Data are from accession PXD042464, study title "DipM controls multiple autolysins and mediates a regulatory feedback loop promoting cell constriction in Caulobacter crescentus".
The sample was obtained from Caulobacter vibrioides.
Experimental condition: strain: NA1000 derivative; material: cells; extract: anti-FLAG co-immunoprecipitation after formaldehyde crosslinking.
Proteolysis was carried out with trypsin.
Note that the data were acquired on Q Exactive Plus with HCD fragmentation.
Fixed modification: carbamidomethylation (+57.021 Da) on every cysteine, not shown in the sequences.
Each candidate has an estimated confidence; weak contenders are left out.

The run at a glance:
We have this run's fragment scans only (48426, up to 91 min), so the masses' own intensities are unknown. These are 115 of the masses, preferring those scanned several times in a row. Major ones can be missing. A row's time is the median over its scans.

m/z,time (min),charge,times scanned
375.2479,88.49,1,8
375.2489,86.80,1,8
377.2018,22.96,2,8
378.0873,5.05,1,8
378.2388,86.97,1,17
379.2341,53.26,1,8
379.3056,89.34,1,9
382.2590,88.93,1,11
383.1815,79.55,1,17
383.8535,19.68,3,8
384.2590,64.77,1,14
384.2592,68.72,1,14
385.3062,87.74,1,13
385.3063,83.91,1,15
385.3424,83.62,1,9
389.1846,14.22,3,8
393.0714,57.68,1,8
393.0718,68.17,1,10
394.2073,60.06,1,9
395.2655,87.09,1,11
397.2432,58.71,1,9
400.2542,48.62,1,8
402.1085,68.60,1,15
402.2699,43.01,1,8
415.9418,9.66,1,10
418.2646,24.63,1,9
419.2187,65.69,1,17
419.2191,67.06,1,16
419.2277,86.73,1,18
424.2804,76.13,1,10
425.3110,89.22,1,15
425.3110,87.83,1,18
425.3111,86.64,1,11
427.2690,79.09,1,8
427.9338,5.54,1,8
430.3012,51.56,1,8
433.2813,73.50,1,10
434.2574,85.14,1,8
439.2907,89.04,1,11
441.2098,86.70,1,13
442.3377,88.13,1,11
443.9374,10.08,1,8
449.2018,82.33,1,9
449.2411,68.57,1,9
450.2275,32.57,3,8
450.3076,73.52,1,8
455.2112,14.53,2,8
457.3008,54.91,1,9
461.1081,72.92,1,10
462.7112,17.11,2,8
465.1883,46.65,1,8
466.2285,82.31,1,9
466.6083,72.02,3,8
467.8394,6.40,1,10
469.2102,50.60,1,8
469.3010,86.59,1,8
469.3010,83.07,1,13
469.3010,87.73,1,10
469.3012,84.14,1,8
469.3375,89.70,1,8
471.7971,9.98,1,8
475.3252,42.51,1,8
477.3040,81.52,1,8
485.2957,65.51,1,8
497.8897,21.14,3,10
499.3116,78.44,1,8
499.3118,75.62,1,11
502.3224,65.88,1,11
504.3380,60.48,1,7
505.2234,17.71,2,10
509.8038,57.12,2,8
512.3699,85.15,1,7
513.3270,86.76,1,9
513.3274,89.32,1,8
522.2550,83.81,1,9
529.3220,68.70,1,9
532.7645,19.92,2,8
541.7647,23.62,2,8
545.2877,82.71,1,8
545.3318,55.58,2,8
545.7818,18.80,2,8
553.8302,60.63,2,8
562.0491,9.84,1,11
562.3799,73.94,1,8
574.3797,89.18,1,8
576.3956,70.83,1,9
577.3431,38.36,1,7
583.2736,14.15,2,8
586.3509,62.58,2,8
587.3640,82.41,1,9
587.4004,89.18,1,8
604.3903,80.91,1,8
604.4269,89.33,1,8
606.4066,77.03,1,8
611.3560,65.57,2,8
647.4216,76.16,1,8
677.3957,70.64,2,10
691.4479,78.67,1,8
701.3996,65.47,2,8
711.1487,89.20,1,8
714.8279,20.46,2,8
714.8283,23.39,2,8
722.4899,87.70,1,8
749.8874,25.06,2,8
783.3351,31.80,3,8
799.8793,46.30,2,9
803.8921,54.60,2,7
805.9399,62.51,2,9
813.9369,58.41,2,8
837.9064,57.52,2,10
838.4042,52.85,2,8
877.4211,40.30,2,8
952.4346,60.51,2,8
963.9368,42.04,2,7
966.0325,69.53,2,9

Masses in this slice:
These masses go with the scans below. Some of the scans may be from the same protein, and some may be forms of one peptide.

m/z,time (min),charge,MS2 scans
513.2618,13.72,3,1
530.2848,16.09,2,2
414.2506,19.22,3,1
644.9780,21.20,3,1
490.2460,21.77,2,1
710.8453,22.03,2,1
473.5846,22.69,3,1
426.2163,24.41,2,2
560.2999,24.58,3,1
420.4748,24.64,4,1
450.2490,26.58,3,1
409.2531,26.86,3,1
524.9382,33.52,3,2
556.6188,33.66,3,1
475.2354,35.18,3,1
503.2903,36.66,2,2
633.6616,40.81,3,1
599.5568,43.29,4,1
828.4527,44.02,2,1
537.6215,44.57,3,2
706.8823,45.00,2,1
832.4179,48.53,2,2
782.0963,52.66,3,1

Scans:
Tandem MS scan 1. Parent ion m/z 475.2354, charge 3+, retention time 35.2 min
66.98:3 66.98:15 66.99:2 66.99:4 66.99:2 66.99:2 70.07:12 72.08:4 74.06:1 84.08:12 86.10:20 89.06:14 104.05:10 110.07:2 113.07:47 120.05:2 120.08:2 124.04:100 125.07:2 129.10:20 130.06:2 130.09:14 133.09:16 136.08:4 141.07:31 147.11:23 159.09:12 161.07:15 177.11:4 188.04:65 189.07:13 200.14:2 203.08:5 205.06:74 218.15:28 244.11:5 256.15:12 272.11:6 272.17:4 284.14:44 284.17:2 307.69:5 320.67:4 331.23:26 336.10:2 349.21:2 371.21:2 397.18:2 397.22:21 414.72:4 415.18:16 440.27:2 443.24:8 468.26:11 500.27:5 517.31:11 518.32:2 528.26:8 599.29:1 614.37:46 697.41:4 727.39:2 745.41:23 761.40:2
Labelled peaks: none made
Leading candidate: unassigned
A peptide near this m/z would explain some peaks: GMM[Oxidation]PWIAK, charge 2, m/z 475.24; its peaks: y1 147.11, b2 189.07, y2 218.15, y3 331.23, b3 336.10, y4 517.31, y5 614.37, y6 761.40

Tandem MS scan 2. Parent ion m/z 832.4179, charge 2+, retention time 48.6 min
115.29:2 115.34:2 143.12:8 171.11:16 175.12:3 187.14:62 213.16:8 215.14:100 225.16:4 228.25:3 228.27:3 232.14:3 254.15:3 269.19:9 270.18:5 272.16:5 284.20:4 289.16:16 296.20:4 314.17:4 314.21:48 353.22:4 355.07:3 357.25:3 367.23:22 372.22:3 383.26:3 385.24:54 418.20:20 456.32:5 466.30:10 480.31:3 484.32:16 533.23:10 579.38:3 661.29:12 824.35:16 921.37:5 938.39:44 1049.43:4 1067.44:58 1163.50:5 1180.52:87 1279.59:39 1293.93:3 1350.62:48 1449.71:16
Labelled peaks:
- 143.12: internal VA-CO
- 171.11: internal VA
- 175.12: y1
- 187.14: a2
- 213.16: internal LV
- 215.14: b2
- 232.14: y2
- 270.18: internal VAV
- 284.20: internal LVA
- 289.16: y3
- 296.20: b3-H2O
- 314.21: b3
- 357.25: a4
- 367.23: b4-H2O
- 383.26: internal LVAV
- 385.24: b4
- 418.20: y4
- 456.32: a5
- 466.30: b5-H2O
- 484.32: b5
- 533.23: y5
- 579.38: b6-H2O
- 661.29: y6
- 824.35: y7
- 921.37: y8-NH3
- 938.39: y8
- 1049.43: y9-H2O
- 1067.44: y9
- 1163.50: y10-NH3
- 1180.52: y10
- 1279.59: y11
- 1350.62: y12
- 1449.71: y13
Leading candidate: TLVAVLENYQDEGGR (prob. 0.99)
Source protein: Serine--tRNA ligase (serS, B8GX53)

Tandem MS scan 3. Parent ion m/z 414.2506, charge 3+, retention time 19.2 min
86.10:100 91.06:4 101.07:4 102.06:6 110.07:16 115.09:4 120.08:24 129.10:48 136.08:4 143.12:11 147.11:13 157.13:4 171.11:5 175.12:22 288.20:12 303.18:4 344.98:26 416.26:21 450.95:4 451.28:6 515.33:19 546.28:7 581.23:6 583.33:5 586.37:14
Labelled peaks:
- 86.10: imm(L/I)
- 101.07: imm(Q)
- 102.06: imm(E)
- 143.12: internal VA-CO
- 157.13: a2
- 171.11: internal VA
- 175.12: y1
- 303.18: y2
- 416.26: y3
- 515.33: y4
- 586.37: y5
Leading candidate: IAKENVAVLQR (prob. 0.99)
Source protein: Type I secretion outer membrane protein rsaFb (rsaFb, A0A0H3C7S5)

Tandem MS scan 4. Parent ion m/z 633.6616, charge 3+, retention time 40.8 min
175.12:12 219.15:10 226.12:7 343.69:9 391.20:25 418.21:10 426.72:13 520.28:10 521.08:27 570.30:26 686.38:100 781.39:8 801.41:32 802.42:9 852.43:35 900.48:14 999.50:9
Labelled peaks:
- 175.12: y1
- 343.69: y6++
- 391.20: b7++
- 418.21: b8-NH3++
- 426.72: b8++
- 570.30: b5
- 686.38: y6
- 781.39: b7
- 801.41: y7
- 852.43: b8
- 900.48: y8
- 999.50: b9
Leading candidate: QLRGDPNAFVDPTELAR (prob. 0.90)
Source protein: Beta-lactamase, type II (CCNA_02223, A0A0H3C8I8)

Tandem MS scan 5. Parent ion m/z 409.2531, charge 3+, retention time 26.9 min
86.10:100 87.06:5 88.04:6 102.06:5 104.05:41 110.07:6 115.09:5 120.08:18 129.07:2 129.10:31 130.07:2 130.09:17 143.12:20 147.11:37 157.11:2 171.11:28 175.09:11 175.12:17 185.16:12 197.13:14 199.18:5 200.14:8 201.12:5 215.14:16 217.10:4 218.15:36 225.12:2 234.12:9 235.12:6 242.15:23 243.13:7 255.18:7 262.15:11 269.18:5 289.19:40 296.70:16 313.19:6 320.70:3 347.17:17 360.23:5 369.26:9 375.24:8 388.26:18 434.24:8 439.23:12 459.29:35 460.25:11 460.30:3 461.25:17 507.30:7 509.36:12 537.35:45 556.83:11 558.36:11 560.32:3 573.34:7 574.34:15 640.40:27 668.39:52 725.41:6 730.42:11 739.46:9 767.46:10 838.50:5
Labelled peaks:
- 86.10: imm(L/I)
- 104.05: imm(M)
- 129.10: y1-H2O
- 130.09: y1-NH3
- 143.12: internal VA-CO
- 147.11: y1
- 171.11: internal VA
- 185.16: a2
- 200.14: y2-H2O
- 201.12: y2-NH3
- 218.15: y2
- 242.15: internal AVA
- 269.18: b5++
- 289.19: y3
- 313.19: internal AVAA
- 369.26: b3
- 388.26: y4
- 459.29: y5
- 507.30: y10++
- 509.36: a5
- 537.35: b5
- 556.83: y11++
- 558.36: y6
- 640.40: a6
- 668.39: b6
- 739.46: a7
- 767.46: b7
- 838.50: b8
Leading candidate: LVRPAMVAVAAK (prob. 0.99)
Source protein: Protein GrpE (grpE, B8GXP4)

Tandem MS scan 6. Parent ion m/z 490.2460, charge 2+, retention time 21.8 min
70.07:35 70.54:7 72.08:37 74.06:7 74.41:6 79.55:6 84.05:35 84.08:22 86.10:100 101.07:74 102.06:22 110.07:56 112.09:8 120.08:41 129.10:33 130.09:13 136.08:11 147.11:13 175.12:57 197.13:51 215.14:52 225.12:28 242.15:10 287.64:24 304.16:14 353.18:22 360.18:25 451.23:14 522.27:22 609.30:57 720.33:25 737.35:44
Labelled peaks:
- 84.05: imm(E-H2O)
- 86.10: imm(L/I)
- 101.07: imm(Q)
- 102.06: a1
- 112.09: imm(R-NH3)
- 120.08: imm(F)
- 175.12: y1
- 215.14: a2
- 225.12: b2-H2O
- 242.15: internal LQ
- 304.16: y2
- 353.18: b3-H2O
- 360.18: y6-H2O++
- 451.23: y3
- 522.27: y4
- 609.30: y5
- 720.33: y6-NH3
- 737.35: y6
Leading candidate: ELQSAFER (prob. 0.99)
Source protein: Protein GrpE (grpE, B8GXP4)

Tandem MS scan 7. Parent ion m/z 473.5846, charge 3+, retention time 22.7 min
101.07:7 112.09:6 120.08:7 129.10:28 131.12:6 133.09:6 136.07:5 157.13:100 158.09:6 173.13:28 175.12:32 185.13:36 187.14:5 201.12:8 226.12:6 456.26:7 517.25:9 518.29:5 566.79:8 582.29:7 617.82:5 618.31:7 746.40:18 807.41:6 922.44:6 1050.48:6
Labelled peaks:
- 101.07: imm(Q)
- 112.09: imm(R-NH3)
- 120.08: imm(F)
- 129.10: y1-H2O
- 157.13: a2
- 185.13: b2
- 582.29: y9++
- 617.82: y10++
- 807.41: y6
- 922.44: y7
Leading candidate: ALALQDQNDRFK (prob. 0.90)
Source protein: Cell shape-determining protein MreC (mreC, B8H610)

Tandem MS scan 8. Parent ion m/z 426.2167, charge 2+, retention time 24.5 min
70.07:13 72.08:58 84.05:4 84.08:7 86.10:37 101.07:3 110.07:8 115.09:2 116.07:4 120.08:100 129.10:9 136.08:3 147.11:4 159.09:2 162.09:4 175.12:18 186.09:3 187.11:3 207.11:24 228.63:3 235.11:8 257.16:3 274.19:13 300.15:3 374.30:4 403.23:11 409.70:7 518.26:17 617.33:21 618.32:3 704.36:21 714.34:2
Labelled peaks:
- 72.08: imm(V)
- 84.05: imm(E-H2O)
- 120.08: imm(F)
- 175.12: y1
- 187.11: internal SV
- 207.11: a2
- 235.11: b2
- 257.16: y2-NH3
- 274.19: y2
- 403.23: y3
- 518.26: y4
- 617.33: y5
- 704.36: y6
Leading candidate: FSVDEVR (prob. 0.99)
Source protein: DNA gyrase subunit A (gyrA, A0A0H3C8L4)

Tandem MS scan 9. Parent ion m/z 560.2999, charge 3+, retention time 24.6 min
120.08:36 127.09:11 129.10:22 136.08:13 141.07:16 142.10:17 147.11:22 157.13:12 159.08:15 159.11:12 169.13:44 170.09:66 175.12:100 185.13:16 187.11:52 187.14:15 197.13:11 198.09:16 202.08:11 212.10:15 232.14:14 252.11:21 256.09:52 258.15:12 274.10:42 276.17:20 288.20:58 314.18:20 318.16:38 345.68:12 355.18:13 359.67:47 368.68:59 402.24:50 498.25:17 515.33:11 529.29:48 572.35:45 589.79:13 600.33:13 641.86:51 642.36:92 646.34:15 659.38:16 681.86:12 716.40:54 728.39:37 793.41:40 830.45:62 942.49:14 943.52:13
Labelled peaks:
- 120.08: imm(F)
- 157.13: internal LA-CO
- 175.12: y1
- 185.13: internal LA
- 202.08: internal GSG
- 232.14: y2
- 252.11: b3
- 258.15: internal SGL
- 314.18: y3-NH3
- 318.16: b6++
- 359.67: b7-H2O++
- 368.68: b7++
- 402.24: y4
- 498.25: b5
- 515.33: y5
- 572.35: y6
- 642.36: y7-NH3
- 659.38: y7
- 716.40: y8
- 830.45: y9
- 943.52: y10
Leading candidate: GGHFVHTLNGSGLAVGR (prob. 0.99)
Source protein: Serine--tRNA ligase (serS, B8GX53)

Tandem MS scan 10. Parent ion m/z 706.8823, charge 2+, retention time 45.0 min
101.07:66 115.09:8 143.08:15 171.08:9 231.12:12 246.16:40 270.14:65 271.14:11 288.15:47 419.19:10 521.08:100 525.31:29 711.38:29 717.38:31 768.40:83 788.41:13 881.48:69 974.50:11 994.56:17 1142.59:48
Labelled peaks:
- 171.08: b2-H2O
- 231.12: internal VM
- 270.14: b3-H2O
- 288.15: b3
- 419.19: b4
- 525.31: y5
- 711.38: y7
- 768.40: y8
- 881.48: y9
- 994.56: y10
Leading candidate: STVMLLGGEPVGPR (prob. 0.90)
Source protein: Pirin-like protein CC_3178 (CC_3178, P58114)

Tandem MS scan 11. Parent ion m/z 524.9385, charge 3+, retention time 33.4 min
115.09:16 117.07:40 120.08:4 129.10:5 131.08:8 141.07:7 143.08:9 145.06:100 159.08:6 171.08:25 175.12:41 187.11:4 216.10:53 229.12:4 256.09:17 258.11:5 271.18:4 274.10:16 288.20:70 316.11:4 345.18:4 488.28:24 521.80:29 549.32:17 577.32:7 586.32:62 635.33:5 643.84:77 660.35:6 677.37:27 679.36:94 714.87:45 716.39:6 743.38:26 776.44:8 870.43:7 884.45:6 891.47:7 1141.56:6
Labelled peaks:
- 115.09: internal AA-CO
- 117.07: a2
- 143.08: internal AA
- 145.06: b2
- 175.12: y1
- 216.10: b3
- 229.12: internal LD
- 258.11: internal AAD
- 271.18: y2-NH3
- 288.20: y2
- 316.11: internal ADE
- 488.28: y4
- 521.80: y9++
- 577.32: y10-H2O++
- 586.32: y10++
- 635.33: y11-NH3++
- 643.84: y11++
- 679.36: y12++
- 714.87: y13++
- 716.39: y6
Leading candidate: SGAADEAVRLDAELR (prob. 0.99)
Source protein: Serine--tRNA ligase (serS, B8GX53)

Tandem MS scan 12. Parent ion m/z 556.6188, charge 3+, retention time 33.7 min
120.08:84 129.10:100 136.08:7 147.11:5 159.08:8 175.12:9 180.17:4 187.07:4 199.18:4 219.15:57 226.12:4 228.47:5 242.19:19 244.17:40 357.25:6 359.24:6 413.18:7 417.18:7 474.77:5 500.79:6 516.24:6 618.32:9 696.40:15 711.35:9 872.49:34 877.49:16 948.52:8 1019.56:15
Labelled peaks:
- 120.08: imm(F)
- 159.08: internal AS
- 175.12: y1
- 187.07: internal DA
- 219.15: a2
- 359.24: y3
- 474.77: y8++
- 618.32: y11++
- 711.35: y13++
- 877.49: y7
- 948.52: y8
- 1019.56: y9
Leading candidate: FVDASEAAFNKELAR (prob. 0.99)
Source protein: Beta-lactamase, type II (CCNA_02223, A0A0H3C8I8)

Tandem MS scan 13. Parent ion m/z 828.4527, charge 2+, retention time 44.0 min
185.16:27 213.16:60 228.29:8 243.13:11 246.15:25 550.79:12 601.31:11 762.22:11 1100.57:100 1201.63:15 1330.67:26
Labelled peaks:
- 185.16: a2
- 213.16: b2
- 243.13: internal IE
- 246.15: y2
- 550.79: y12++
- 601.31: y13++
- 1100.57: y12
- 1201.63: y13
- 1330.67: y14
Leading candidate: VLIETPGGGVTLTGDAR (prob. 0.90)
Source protein: PhoH-like protein (phoH, A0A0H3C556)

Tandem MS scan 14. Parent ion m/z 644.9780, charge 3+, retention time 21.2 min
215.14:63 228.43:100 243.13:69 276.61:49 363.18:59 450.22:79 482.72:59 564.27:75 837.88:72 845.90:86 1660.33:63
Labelled peaks:
- 215.14: a2
- 243.13: b2
- 363.18: y3
- 482.72: y8++
- 564.27: y15+++
- 845.90: y15++
Leading candidate: IEGVADIRDESNRDGMR (prob. 0.60)
Source protein: DNA gyrase subunit A (gyrA, A0A0H3C8L4), if the peptide is right

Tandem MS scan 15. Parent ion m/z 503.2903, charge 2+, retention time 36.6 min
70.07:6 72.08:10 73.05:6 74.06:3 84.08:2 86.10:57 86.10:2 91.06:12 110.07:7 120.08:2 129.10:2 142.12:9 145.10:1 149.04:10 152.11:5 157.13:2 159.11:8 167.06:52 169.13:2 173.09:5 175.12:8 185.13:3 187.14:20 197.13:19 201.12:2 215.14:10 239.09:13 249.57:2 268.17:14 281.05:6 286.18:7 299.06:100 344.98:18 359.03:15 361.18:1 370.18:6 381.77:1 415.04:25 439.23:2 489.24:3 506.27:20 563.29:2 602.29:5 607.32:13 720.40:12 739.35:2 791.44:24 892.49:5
Labelled peaks:
- 70.07: imm(P)
- 74.06: imm(T)
- 86.10: imm(L/I)
- 120.08: imm(F)
- 175.12: y1
- 187.14: a2
- 197.13: b2-H2O
- 215.14: b2
- 268.17: b3-H2O
- 286.18: b3
- 489.24: y4-NH3
- 506.27: y4
- 607.32: y5
- 720.40: y6
- 791.44: y7
- 892.49: y8
Leading candidate: LTALTPSFR (prob. 0.99)
Source protein: Serine--tRNA ligase (serS, B8GX53)

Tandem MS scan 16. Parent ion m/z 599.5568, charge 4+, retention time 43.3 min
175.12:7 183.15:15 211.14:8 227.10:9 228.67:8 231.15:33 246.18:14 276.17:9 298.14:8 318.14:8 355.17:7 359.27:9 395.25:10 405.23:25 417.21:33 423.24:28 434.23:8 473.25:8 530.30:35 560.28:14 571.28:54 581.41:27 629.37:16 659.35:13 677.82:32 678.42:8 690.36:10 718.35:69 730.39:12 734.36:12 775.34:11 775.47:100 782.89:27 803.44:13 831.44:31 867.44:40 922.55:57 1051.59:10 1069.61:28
Labelled peaks:
- 175.12: y1
- 434.23: y9++
- 473.25: y5
- 560.28: y6
- 571.28: b5
- 659.35: y7
- 677.82: y14++
- 690.36: a6
- 718.35: b6
- 730.39: y8
- 734.36: y15++
- 782.89: y16++
- 803.44: a7
- 831.44: b7
- 867.44: y9
Leading candidate: SRTPEFLPLSDDAVHAVSGPSGR (prob. 0.99)
Source protein: PhoH-like protein (phoH, A0A0H3C556)
Likely co-fragmented peptide: KFFPGYVLVK, charge 2, m/z 599.35; its peaks: y2 246.18, y3 359.27, b3 423.24, y6 678.42, y7 775.47, y8 922.55, y9 1069.61

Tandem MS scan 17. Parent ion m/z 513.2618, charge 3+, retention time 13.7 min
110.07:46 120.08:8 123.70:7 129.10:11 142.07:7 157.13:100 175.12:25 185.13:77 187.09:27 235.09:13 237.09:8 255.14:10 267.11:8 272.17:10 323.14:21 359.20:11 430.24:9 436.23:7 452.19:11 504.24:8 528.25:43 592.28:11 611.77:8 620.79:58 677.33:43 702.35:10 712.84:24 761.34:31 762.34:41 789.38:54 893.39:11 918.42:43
Labelled peaks:
- 110.07: imm(H)
- 157.13: a2
- 175.12: y1
- 185.13: b2
- 255.14: y2-NH3
- 267.11: internal HE
- 272.17: y2
- 323.14: internal GGAH
- 359.20: y3
- 430.24: y4
- 528.25: y10++
- 592.28: y12++
- 620.79: y13++
- 677.33: y14++
- 702.35: y7
- 712.84: y15++
- 789.38: y8
- 918.42: y9
Leading candidate: IAIGGAHESSGQASPR (prob. 0.99)
Source protein: PhoH-like protein (phoH, A0A0H3C556)

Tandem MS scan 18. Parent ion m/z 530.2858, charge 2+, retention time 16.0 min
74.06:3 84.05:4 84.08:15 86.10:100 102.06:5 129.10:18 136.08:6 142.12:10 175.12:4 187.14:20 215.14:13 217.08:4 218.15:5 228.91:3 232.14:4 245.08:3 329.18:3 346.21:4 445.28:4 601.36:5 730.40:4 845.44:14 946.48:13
Labelled peaks:
- 74.06: imm(T)
- 84.05: imm(E-H2O)
- 84.08: imm(K-NH3)
- 86.10: imm(L/I)
- 102.06: imm(E)
- 129.10: y1-H2O
- 187.14: a2
- 215.14: b2
- 217.08: internal TD
- 218.15: y2
- 245.08: internal DE
- 329.18: y3-NH3
- 346.21: y3
- 445.28: y4
- 601.36: y6
- 730.40: y7
- 845.44: y8
- 946.48: y9
Leading candidate: ITDEGVVQAK (prob. 0.99)
Source protein: Type I secretion outer membrane protein rsaFb (rsaFb, A0A0H3C7S5)

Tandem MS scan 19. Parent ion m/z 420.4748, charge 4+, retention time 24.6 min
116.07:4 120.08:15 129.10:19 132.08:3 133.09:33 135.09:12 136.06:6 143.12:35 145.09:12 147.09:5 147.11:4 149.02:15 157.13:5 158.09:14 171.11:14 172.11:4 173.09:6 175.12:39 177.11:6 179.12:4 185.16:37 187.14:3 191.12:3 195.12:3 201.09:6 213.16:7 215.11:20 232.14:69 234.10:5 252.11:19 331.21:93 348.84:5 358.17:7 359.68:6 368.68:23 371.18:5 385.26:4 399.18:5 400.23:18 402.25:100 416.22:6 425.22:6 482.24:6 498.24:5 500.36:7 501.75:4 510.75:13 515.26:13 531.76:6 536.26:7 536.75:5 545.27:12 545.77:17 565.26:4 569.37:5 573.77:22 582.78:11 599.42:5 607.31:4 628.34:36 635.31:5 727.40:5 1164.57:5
The same neutral mass as scan 9, at another charge and at about the same time. The peaks in common include that scan's b3, b5, b7++, y1, y2 and y4.
Labelled peaks:
- 120.08: imm(F)
- 143.12: internal GL-CO
- 158.09: y1-NH3
- 171.11: internal GL
- 175.12: y1
- 215.11: y2-NH3
- 232.14: y2
- 234.10: b3-H2O
- 252.11: b3
- 331.21: y3
- 359.68: b7-H2O++
- 368.68: b7++
- 371.18: a4
- 399.18: b4
- 402.25: y4
- 416.22: prec-NH3++++
- 425.22: b8++
- 482.24: b9++
- 498.24: b5
- 501.75: b10-H2O++
- 510.75: b10++
- 545.27: b11-H2O++
- 545.77: b11-H2O++ 13C
- 573.77: b12-H2O++
- 582.78: b12++
- 607.31: a6
- 635.31: b6
- 1164.57: b12
Leading candidate: GGHFVHTLNGSGLAVGR (prob. 0.99)
Source protein: Serine--tRNA ligase (serS, B8GX53)

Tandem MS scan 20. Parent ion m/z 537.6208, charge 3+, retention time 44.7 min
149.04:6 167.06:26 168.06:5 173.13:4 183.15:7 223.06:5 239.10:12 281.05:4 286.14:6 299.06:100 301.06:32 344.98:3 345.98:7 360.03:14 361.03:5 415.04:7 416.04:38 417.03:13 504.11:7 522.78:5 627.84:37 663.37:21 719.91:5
Labelled peaks:
- 286.14: b3
- 522.78: y8++
- 627.84: y10++
- 663.37: y11++
- 719.91: y12++
Leading candidate: GDIAPINIEDELRR (prob. 0.90)
Source protein: DNA gyrase subunit A (gyrA, A0A0H3C8L4)

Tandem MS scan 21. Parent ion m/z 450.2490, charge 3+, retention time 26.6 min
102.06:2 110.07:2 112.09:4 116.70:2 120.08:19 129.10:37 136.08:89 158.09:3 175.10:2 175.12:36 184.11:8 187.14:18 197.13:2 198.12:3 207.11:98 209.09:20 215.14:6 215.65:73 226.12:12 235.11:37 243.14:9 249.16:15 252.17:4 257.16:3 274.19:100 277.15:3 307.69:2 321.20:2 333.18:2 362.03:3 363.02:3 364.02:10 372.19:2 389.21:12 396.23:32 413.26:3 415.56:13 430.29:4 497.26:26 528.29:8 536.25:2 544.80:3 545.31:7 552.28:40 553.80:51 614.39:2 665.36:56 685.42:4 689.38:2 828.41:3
Labelled peaks:
- 112.09: imm(R-NH3)
- 120.08: imm(F)
- 158.09: y1-NH3
- 175.12: y1
- 215.65: y3++
- 226.12: b2-NH3
- 243.14: b2
- 396.23: y6++
- 413.26: y3-NH3
- 430.29: y3
- 497.26: y8++
- 528.29: y4-NH3
- 544.80: y9-H2O++
- 545.31: y4
- 553.80: y9++
Leading candidate: NKLSDFVDVRR (prob. 0.98)
Source protein: DNA gyrase subunit A (gyrA, A0A0H3C8L4)

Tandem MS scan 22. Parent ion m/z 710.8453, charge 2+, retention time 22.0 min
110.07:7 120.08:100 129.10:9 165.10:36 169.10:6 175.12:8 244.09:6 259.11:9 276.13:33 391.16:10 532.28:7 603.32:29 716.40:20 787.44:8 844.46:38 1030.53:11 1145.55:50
Labelled peaks:
- 120.08: imm(F)
- 175.12: y1
- 244.09: internal QD
- 259.11: b2-NH3
- 276.13: b2
- 391.16: b3
- 532.28: y5
- 603.32: y6
- 716.40: y7
- 787.44: y8
- 844.46: y9
- 1030.53: y11
- 1145.55: y12
Leading candidate: FQDGEGALASAQAR (prob. 0.99)
Source protein: DctA-YdbH superfamily protein (CCNA_03665, A0A0H3CCS4)

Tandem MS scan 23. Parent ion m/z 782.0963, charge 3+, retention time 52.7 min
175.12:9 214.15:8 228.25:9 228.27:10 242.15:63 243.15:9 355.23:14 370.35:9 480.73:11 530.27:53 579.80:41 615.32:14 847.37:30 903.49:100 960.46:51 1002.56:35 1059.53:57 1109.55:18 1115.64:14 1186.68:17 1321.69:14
Labelled peaks:
- 175.12: y1
- 480.73: b10++
- 530.27: b11++
- 579.80: b12++
- 615.32: b13++
- 847.37: b9
- 903.49: y8
- 960.46: b10
- 1002.56: y9
- 1059.53: b11
- 1115.64: y10
- 1186.68: y11
Leading candidate: KGDTATSGEIVVALVGEEATLKR (prob. 0.90)
Source protein: LexA repressor (lexA, Q9A724)

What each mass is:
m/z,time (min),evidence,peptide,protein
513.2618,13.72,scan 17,IAIGGAHESSGQASPR,phoH
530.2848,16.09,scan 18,ITDEGVVQAK,rsaFb
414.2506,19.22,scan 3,IAKENVAVLQR,rsaFb
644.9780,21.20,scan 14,IEGVADIRDESNRDGMR (uncertain),"gyrA, if the peptide is right"
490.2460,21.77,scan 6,ELQSAFER,grpE
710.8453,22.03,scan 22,FQDGEGALASAQAR,DctA-YdbH superfamily protein (A0A0H3CCS4)
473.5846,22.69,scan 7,ALALQDQNDRFK,mreC
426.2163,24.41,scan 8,FSVDEVR,gyrA
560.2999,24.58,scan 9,GGHFVHTLNGSGLAVGR,serS
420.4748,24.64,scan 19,GGHFVHTLNGSGLAVGR,serS
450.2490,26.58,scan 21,NKLSDFVDVRR,gyrA
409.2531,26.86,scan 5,LVRPAMVAVAAK,grpE
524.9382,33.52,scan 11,SGAADEAVRLDAELR,serS
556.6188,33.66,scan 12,FVDASEAAFNKELAR,"Beta-lactamase, type II (A0A0H3C8I8)"
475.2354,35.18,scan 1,unknown,-
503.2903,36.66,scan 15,LTALTPSFR,serS
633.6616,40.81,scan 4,QLRGDPNAFVDPTELAR,"Beta-lactamase, type II (A0A0H3C8I8)"
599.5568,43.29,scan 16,SRTPEFLPLSDDAVHAVSGPSGR,phoH
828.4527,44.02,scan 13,VLIETPGGGVTLTGDAR,phoH
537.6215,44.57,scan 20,GDIAPINIEDELRR,gyrA
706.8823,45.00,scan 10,STVMLLGGEPVGPR,CC_3178
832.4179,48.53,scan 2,TLVAVLENYQDEGGR,serS
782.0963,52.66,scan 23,KGDTATSGEIVVALVGEEATLKR,lexA

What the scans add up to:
- Scans 2, 9, 11, 15 and 19: 4 peptides of Serine--tRNA ligase (serS, B8GX53). These scans cover residues 24-38, 309-317 and 430-461 of its 482 residues.
- Scans 3 and 18: 2 peptides of Type I secretion outer membrane protein rsaFb (rsaFb, A0A0H3C7S5). These scans cover residues 56-65 and 158-168 of its 483 residues.
- Scans 4 and 12: 2 peptides of Beta-lactamase, type II (CCNA_02223, A0A0H3C8I8). These scans cover residues 250-281 of its 289 residues.
- Scans 5 and 6: 2 peptides of Protein GrpE (grpE, B8GXP4). These scans cover residues 105-112 and 161-172 of its 208 residues.
- Scans 8, 20 and 21: 3 peptides of DNA gyrase subunit A (gyrA, A0A0H3C8L4). These scans cover residues 15-28, 661-671 and 709-715 of its 919 residues. Scan 14 may belong here too.
- Scans 13, 16 and 17: 3 peptides of PhoH-like protein (phoH, A0A0H3C556). These scans cover residues 2-24, 35-51 and 80-95 of its 314 residues.